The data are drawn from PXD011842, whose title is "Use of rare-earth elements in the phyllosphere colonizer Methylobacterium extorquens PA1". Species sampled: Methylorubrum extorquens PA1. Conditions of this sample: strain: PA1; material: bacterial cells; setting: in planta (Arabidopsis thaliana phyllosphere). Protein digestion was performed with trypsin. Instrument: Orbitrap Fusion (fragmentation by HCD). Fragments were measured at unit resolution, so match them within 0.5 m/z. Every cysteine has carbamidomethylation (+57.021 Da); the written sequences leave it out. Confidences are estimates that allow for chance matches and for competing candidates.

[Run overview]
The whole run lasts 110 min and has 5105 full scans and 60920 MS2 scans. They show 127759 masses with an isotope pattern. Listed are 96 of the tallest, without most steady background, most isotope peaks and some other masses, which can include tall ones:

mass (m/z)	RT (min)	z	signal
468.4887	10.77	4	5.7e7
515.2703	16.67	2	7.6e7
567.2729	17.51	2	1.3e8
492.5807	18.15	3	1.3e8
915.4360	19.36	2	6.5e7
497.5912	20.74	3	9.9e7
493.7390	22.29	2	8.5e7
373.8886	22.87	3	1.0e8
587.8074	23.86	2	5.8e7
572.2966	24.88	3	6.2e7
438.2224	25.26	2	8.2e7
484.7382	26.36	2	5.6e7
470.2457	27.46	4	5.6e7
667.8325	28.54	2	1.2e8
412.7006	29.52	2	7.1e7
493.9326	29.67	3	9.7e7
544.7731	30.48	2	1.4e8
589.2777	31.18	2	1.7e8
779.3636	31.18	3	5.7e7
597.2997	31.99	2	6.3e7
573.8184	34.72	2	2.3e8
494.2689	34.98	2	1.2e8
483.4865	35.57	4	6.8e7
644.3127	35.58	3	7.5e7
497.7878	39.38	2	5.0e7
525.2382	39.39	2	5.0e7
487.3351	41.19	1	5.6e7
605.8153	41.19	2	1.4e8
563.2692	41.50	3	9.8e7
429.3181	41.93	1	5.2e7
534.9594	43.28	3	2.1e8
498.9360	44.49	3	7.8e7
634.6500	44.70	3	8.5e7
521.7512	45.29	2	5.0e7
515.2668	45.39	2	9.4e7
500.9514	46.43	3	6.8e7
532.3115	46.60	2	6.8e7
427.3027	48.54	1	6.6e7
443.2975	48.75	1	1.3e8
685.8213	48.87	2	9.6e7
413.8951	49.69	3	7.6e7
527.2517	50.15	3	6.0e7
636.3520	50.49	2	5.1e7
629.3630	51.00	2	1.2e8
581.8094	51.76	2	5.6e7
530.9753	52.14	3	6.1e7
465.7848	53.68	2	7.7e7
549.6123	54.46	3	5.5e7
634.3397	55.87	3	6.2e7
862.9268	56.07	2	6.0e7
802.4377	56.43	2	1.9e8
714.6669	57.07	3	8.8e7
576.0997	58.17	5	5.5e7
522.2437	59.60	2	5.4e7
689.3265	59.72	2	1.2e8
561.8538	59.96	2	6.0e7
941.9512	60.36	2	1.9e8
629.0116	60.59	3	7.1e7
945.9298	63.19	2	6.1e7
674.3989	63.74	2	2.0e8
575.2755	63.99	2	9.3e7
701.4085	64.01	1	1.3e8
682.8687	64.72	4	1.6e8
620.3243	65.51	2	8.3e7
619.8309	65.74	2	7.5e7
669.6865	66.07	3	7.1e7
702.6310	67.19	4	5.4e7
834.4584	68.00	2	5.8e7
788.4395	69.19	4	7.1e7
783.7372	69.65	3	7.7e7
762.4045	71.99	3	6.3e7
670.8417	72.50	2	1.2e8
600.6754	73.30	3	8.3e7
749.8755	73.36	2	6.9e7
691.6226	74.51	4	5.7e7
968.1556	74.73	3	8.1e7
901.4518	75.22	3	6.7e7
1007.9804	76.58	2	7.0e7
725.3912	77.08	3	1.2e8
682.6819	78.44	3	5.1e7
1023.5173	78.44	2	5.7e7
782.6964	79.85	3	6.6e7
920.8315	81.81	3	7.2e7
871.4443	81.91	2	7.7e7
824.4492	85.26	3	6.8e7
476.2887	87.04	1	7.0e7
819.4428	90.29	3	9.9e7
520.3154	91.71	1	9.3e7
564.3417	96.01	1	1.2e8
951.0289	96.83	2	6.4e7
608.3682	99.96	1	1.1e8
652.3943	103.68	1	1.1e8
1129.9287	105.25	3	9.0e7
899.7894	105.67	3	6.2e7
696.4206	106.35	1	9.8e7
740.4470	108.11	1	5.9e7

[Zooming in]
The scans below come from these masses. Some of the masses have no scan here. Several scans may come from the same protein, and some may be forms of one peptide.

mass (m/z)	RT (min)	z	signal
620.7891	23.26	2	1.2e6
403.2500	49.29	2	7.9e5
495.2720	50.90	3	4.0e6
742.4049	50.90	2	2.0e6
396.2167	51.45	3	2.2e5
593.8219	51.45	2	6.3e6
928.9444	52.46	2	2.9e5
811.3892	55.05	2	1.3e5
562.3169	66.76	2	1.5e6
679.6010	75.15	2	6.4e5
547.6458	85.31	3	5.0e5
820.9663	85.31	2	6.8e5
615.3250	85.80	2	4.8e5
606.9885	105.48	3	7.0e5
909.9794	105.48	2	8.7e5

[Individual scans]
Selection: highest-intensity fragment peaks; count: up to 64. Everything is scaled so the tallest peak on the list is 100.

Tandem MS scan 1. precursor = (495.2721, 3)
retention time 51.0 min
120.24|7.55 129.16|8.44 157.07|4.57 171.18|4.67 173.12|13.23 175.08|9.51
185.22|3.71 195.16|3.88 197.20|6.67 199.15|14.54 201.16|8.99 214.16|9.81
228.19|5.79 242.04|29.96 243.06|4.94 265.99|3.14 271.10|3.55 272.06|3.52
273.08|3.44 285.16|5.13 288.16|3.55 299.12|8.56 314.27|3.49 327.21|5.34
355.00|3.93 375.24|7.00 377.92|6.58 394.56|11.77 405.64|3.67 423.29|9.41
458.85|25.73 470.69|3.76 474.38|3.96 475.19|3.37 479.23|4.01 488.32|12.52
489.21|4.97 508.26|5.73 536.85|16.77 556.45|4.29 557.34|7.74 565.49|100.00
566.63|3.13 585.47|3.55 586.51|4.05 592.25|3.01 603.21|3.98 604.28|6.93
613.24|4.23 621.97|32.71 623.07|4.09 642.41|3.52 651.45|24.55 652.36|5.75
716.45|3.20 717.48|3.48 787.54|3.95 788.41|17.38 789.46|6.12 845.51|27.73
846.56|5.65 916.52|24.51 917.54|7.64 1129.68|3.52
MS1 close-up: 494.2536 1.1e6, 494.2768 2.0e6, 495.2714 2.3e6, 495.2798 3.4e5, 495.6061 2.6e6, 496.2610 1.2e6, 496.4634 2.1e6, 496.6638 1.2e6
Assignment: GAIIGGVAGHYLAER (very high, 99%)
Peak annotations: 175.08 y1, 375.24 y3, 488.32 y4, 651.45 y5, 788.41 y6, 845.51 y7, 423.29 y7^2, 916.52 y8, 458.85 y8^2, 508.26 y9^2, 536.85 y10^2, 1129.68 y11, 565.49 y11^2, 621.97 y12^2, 129.16 b2, 214.16 a3, 489.21 y4 iso1, 652.36 y5 iso1, 789.46 y6 iso1, 846.56 y7 iso1, 917.54 y8 iso1

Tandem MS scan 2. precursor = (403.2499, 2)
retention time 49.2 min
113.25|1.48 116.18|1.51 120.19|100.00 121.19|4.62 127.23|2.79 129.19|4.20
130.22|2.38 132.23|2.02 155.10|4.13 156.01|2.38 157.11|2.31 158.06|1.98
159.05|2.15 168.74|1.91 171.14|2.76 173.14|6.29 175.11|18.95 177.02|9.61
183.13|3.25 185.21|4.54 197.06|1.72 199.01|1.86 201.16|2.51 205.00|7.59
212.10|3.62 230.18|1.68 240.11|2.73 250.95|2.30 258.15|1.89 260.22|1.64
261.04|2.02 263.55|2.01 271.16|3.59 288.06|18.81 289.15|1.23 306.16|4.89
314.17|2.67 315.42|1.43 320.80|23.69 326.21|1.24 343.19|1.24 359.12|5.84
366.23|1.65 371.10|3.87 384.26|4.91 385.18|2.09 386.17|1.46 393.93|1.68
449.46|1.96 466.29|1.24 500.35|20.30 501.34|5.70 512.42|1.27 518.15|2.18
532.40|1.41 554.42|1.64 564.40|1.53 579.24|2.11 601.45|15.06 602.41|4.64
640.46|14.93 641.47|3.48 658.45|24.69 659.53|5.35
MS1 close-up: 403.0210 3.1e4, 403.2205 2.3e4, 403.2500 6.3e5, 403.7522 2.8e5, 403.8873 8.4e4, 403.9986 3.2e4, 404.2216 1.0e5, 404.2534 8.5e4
Assignment: FGTVLLR (very high, 98%)
Peak annotations: 175.11 y1, 500.35 y4, 601.45 y5, 658.45 y6, 306.16 b3, 271.16 y2-NH3, 384.26 y3-NH3, 640.46 y6-H2O, 320.80 y6-H2O^2, 177.02 a2, 288.06 b3-H2O or y2, 501.34 y4 iso1, 602.41 y5 iso1, 659.53 y6 iso1

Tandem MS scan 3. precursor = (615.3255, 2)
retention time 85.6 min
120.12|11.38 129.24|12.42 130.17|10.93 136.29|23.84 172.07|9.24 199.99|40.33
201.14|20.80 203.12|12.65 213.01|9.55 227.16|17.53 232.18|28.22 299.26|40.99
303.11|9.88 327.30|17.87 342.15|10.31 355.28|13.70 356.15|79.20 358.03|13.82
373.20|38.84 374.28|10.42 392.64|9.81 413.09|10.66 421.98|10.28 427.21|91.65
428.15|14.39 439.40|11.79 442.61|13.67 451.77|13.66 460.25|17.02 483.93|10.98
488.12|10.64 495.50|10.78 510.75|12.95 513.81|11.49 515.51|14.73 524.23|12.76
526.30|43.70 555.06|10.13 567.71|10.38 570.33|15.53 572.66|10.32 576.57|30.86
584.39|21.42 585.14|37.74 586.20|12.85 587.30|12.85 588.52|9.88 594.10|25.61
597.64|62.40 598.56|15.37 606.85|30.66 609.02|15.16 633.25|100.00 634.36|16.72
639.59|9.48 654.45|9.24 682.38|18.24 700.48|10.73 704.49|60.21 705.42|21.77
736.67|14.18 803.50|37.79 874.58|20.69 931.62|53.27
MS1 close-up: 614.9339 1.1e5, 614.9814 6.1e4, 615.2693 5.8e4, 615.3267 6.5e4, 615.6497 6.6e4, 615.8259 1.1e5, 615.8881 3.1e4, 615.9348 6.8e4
Assignment: (carb)-GVVGAVAGCLAGR (high, 90%)
Peak annotations: 232.18 y2, 303.11 y3, 576.57 y5, 633.25 y6, 704.49 y7, 803.50 y8, 874.58 y9, 931.62 y10, 199.99 b2, 299.26 b3, 356.15 b4, 427.21 b5, 526.30 b6, 597.64 b7, 654.45 b8, 172.07 a2, 428.15 b5 iso1, 598.56 b7 iso1, 634.36 y6 iso1, 705.42 y7 iso1

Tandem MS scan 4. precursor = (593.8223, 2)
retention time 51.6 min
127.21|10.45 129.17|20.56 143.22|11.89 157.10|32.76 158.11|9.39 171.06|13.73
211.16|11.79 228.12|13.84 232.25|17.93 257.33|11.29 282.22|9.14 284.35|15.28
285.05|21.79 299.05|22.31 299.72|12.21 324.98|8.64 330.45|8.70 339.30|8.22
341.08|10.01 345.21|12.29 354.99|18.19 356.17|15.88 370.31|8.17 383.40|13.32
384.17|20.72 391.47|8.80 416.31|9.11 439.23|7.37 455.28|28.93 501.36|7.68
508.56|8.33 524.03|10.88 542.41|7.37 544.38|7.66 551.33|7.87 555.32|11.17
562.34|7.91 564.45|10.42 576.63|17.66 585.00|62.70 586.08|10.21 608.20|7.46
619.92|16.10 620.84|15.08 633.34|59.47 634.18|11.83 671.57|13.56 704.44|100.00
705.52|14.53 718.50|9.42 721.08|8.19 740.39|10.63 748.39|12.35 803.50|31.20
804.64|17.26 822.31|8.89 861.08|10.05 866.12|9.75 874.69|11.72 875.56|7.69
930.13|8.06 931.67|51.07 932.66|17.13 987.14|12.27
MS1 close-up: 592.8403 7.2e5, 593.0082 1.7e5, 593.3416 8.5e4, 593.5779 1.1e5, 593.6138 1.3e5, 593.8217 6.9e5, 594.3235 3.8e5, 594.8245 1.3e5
Relative to scan 3, this peptide measures about 43.01 Da lighter. Recurring here: scan 3's y2, y6, y7, y8, y9 and y10. Moved by the same mass: that scan's b2 to 157.10, b5 to 384.17.
Assignment: GVVGAVAGCLAGR (very high, 99%)
Peak annotations: 232.25 y2, 416.31 y4, 633.34 y6, 704.44 y7, 803.50 y8, 874.69 y9, 931.67 y10, 157.10 b2, 384.17 b5, 129.17 a2, 228.12 a3, 585.00 precursor-H2O^2, 634.18 y6 iso1, 705.52 y7 iso1, 804.64 y8 iso1, 875.56 y9 iso1, 932.66 y10 iso1

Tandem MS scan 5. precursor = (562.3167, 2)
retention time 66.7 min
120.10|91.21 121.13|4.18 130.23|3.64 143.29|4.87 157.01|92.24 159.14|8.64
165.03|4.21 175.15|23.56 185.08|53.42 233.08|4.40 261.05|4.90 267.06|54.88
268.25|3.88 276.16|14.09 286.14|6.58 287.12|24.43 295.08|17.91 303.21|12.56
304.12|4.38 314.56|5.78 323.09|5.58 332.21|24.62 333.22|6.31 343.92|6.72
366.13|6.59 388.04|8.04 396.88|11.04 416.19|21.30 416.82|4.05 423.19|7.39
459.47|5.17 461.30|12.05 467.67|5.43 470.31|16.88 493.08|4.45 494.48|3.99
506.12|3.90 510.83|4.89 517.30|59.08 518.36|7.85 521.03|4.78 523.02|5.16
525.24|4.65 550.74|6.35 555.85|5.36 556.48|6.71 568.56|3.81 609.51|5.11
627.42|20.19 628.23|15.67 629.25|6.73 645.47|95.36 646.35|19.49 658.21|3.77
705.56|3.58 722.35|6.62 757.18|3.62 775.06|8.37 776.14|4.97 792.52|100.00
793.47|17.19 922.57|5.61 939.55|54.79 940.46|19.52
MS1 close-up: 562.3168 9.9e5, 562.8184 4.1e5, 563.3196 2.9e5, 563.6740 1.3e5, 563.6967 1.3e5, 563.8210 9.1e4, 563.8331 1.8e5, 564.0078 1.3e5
Assignment: ALFFQTLQR (very high, 99%)
Peak annotations: 175.15 y1, 303.21 y2, 416.19 y3, 517.30 y4, 645.47 y5, 792.52 y6, 396.88 y6^2, 939.55 y7, 470.31 y7^2, 185.08 b2, 332.21 b3, 286.14 y2-NH3, 627.42 y5-H2O, 922.57 y7-NH3, 461.30 b4-H2O, 157.01 a2 or y1-H2O, 120.10 immonium F, 518.36 y4 iso1, 646.35 y5 iso1, 793.47 y6 iso1, 940.46 y7 iso1

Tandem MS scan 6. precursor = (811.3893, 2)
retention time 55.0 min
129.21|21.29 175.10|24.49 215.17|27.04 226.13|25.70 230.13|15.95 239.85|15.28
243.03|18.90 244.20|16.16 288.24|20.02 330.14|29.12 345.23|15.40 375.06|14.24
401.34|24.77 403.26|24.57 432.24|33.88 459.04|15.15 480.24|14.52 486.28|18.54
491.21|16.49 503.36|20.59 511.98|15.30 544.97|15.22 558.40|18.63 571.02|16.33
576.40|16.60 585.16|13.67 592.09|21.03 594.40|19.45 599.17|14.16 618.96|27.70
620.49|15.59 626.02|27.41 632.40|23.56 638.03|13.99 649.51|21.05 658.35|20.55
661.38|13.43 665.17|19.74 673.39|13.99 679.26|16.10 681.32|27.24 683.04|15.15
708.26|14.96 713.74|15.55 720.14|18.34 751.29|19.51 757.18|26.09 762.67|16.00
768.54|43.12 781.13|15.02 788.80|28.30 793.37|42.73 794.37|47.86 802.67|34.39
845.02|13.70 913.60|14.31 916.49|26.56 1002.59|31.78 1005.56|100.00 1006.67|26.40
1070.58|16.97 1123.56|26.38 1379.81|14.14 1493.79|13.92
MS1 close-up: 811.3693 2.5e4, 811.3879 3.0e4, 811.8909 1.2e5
Assignment: IESGETPFETVAADR (high, 90%)
Peak annotations: 175.10 y1, 432.24 y4, 632.40 y6, 1005.56 y9, 503.36 y9^2, 1379.81 y13, 243.03 b2, 330.14 b3, 215.17 a2, 802.67 precursor-H2O^2, 1006.67 y9 iso1

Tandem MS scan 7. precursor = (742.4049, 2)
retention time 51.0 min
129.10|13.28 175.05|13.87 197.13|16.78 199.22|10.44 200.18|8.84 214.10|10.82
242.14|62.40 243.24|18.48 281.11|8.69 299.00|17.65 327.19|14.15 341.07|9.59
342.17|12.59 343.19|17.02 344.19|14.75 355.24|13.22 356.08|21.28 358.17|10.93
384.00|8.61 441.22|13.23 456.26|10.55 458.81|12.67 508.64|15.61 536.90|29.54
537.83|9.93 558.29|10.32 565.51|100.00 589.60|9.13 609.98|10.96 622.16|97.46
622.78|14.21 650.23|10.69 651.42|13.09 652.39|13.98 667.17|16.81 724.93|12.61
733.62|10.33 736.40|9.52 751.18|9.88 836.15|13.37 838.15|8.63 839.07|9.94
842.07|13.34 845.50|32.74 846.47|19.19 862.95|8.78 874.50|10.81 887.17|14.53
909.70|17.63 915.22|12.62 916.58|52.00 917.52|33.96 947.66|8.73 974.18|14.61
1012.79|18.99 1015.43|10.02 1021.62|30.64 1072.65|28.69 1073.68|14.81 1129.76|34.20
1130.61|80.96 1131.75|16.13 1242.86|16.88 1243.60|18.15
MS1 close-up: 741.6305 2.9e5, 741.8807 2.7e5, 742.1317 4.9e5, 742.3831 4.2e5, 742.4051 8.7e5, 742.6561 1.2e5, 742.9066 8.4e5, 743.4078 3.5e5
The same neutral mass as scan 1, in a different charge state and at about the same time. Recurring here: that scan's y7, y8, y8^2, y9^2, y10^2, y11, y11^2 and y12^2.
Assignment: GAIIGGVAGHYLAER (very high, 99%)
Peak annotations: 175.05 y1, 651.42 y5, 845.50 y7, 916.58 y8, 458.81 y8^2, 1015.43 y9, 508.64 y9^2, 1072.65 y10, 536.90 y10^2, 1129.76 y11, 565.51 y11^2, 1242.86 y12, 622.16 y12^2, 129.10 b2, 242.14 b3, 355.24 b4, 358.17 y3-NH3, 214.10 a3, 327.19 a4, 441.22 a6, 733.62 precursor-H2O^2, 846.47 y7 iso1, 917.52 y8 iso1, 1073.68 y10 iso1

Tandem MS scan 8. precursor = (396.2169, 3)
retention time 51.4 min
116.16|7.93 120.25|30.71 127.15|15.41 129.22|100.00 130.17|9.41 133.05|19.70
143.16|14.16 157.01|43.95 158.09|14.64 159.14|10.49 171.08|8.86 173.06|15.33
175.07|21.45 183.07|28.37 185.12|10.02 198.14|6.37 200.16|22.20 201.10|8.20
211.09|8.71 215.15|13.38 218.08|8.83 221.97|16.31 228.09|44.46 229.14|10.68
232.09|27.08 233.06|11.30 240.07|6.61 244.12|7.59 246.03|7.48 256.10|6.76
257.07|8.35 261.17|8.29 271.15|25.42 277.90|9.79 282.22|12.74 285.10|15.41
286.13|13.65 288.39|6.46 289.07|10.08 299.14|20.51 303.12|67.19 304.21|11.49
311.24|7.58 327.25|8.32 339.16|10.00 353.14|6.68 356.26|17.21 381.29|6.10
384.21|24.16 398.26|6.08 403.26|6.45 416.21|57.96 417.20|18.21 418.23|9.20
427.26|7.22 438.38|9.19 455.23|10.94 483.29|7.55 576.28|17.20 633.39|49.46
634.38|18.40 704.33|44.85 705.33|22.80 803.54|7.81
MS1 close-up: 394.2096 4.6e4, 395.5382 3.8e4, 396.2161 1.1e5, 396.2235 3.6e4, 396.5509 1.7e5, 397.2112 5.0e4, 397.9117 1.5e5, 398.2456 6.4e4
The same neutral mass as scan 4, in a different charge state and at about the same time. Recurring here: that scan's b2, b5, y2, y4, y6 and y7.
Assignment: GVVGAVAGCLAGR (very high, 99%)
Peak annotations: 175.07 y1, 232.09 y2, 303.12 y3, 416.21 y4, 576.28 y5, 633.39 y6, 704.33 y7, 353.14 y7^2, 157.01 b2, 256.10 b3, 384.21 b5, 483.29 b6, 277.90 b7^2, 398.26 y4-H2O, 228.09 a3, 285.10 y3-H2O or a4, 417.20 y4 iso1, 634.38 y6 iso1, 705.33 y7 iso1

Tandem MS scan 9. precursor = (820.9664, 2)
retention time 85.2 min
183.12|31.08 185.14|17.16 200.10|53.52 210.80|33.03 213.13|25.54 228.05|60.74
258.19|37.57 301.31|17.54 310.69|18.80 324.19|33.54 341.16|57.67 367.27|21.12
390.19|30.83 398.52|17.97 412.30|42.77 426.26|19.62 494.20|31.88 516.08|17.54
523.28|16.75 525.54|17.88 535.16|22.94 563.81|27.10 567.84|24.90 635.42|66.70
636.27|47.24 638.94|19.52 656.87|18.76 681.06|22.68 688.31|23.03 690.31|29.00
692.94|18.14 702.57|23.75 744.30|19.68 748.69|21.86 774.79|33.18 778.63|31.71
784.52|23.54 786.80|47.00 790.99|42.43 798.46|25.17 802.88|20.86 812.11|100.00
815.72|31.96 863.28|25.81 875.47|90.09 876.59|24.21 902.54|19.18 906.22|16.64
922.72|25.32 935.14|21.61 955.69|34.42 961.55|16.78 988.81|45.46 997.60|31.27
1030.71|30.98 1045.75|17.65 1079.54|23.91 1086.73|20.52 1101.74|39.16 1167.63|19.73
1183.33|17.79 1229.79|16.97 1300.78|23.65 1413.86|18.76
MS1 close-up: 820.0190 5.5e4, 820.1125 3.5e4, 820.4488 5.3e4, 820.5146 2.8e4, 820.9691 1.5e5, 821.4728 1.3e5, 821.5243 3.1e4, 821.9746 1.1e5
Assignment: QVLAQLITEAALDQK (very high, 99%)
Peak annotations: 390.19 y3, 875.47 y8, 988.81 y9, 1101.74 y10, 1229.79 y11, 1300.78 y12, 1413.86 y13, 228.05 b2, 341.16 b3, 412.30 b4, 324.19 b3-NH3, 523.28 b5-NH3, 635.42 b6-H2O, 200.10 a2, 812.11 precursor-H2O^2, 876.59 y8 iso1

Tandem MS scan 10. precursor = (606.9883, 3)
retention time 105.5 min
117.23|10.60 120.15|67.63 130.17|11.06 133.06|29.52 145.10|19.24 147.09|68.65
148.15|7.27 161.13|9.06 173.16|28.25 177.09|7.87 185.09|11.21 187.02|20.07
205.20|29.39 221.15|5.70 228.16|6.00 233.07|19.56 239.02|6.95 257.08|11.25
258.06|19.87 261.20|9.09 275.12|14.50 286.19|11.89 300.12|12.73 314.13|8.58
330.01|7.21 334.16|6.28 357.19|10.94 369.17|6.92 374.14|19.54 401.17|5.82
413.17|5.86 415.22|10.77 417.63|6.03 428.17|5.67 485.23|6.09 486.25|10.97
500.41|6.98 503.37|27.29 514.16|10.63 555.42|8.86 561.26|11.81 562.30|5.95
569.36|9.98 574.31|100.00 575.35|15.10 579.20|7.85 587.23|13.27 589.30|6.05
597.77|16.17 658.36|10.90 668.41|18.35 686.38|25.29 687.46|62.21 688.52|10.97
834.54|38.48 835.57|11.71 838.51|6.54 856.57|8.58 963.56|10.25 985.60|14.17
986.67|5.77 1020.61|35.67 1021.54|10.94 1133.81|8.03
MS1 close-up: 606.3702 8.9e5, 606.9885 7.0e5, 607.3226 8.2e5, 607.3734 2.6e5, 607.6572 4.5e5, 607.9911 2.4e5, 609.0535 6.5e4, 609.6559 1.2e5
Assignment: TALADDVLGEFIAEVQK (very high, 99%)
Peak annotations: 147.09 y1, 275.12 y2, 374.14 y3, 503.37 y4, 574.31 y5, 687.46 y6, 834.54 y7, 963.56 y8, 1020.61 y9, 1133.81 y10, 173.16 b2, 286.19 b3, 357.19 b4, 587.23 b6, 686.38 b7, 856.57 b9, 985.60 b10, 130.17 y1-NH3, 485.23 y4-H2O, 486.25 y4-NH3, 569.36 b6-H2O, 668.41 b7-H2O, 838.51 b9-H2O, 145.10 a2, 658.36 a7, 120.15 immonium F, 575.35 y5 iso1, 688.52 y6 iso1, 835.57 y7 iso1, 986.67 b10 iso1, 1021.54 y9 iso1

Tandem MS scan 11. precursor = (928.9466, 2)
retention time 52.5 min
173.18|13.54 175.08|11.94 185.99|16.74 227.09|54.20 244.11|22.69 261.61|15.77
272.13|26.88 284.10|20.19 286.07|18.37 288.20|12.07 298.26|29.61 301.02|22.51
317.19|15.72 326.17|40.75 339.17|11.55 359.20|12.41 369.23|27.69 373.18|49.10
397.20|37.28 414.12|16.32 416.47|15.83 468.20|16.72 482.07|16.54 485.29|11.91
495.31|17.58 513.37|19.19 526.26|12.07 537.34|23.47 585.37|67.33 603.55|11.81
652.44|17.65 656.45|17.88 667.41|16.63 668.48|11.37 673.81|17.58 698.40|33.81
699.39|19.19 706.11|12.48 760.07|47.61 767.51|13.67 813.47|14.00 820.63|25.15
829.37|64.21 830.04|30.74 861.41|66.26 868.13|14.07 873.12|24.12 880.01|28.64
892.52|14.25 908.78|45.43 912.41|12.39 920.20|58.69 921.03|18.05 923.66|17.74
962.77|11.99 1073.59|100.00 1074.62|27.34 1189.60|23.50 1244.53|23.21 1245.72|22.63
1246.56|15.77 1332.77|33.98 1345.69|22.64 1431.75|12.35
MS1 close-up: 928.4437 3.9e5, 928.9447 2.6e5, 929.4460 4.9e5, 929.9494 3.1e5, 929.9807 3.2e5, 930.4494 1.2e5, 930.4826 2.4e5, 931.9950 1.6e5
Assignment: no reliable match

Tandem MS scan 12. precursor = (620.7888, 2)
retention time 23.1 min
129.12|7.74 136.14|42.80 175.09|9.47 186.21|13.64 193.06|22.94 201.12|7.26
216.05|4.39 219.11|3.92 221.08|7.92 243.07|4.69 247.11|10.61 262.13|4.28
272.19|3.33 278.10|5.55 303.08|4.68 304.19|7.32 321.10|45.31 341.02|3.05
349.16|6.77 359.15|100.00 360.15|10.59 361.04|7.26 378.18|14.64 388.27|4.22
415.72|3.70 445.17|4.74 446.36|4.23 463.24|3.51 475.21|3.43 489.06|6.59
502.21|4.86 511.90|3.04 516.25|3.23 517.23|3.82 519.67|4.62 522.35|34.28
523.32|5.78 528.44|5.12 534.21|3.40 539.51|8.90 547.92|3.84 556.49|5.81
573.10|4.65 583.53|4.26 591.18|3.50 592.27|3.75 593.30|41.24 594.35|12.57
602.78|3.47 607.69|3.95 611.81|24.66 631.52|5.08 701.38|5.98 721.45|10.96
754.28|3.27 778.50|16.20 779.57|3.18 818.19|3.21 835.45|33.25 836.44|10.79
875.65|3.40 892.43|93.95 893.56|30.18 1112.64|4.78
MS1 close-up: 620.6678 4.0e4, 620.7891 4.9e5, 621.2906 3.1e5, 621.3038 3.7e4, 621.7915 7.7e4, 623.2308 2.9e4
Assignment: GAGYGGGQAYPSR (very high, 99%)
Peak annotations: 175.09 y1, 262.13 y2, 359.15 y3, 522.35 y4, 593.30 y5, 721.45 y6, 778.50 y7, 835.45 y8, 892.43 y9, 528.44 y10^2, 1112.64 y11, 592.27 y12^2, 129.12 b2, 186.21 b3, 349.16 b4, 463.24 b6, 388.27 b5-H2O, 445.17 b6-H2O, 502.21 b7-H2O, 701.38 b9-H2O, 378.18 a5, 611.81 precursor-H2O^2, 136.14 immonium Y, 360.15 y3 iso1, 523.32 y4 iso1, 594.35 y5 iso1, 779.57 y7 iso1, 836.44 y8 iso1, 893.56 y9 iso1

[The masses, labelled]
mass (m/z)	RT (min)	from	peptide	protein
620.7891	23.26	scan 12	GAGYGGGQAYPSR	17 kDa surface antigen (A0A1S1P6P0)
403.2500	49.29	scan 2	FGTVLLR	Parvulin-like PPIase (A0A1S1NWS7)
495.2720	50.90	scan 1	GAIIGGVAGHYLAER	17 kDa surface antigen (A0A1S1P6P0)
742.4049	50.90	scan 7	GAIIGGVAGHYLAER	17 kDa surface antigen (A0A1S1P6P0)
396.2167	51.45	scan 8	GVVGAVAGCLAGR	17 kDa surface antigen (A0A1S1P6P0)
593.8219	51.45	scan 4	GVVGAVAGCLAGR	17 kDa surface antigen (A0A1S1P6P0)
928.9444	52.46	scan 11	not assigned	-
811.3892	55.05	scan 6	IESGETPFETVAADR	Parvulin-like PPIase (A0A1S1NWS7)
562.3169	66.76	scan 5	ALFFQTLQR	Parvulin-like PPIase (A0A1S1NWS7)
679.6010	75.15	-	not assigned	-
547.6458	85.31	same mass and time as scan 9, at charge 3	QVLAQLITEAALDQK	Parvulin-like PPIase (A0A1S1NWS7)
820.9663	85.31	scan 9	QVLAQLITEAALDQK	Parvulin-like PPIase (A0A1S1NWS7)
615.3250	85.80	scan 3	(carb)-GVVGAVAGCLAGR	17 kDa surface antigen (A0A1S1P6P0)
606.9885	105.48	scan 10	TALADDVLGEFIAEVQK	Parvulin-like PPIase (A0A1S1NWS7)
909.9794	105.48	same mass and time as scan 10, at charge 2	TALADDVLGEFIAEVQK	Parvulin-like PPIase (A0A1S1NWS7)

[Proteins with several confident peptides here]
- Scans 1, 3, 4, 7, 8 and 12: 3 peptides of 17 kDa surface antigen (BK022_09020, A0A1S1P6P0, Methylorubrum extorquens). These scans cover residues 29-56 and 77-89 of its 93 residues.
- Scans 2, 5, 6, 9 and 10: 5 peptides of Parvulin-like PPIase (BK022_21035, A0A1S1NWS7, Methylorubrum extorquens). These scans cover residues 91-105, 138-146, 293-307, 349-355 and 599-615 of its 634 residues.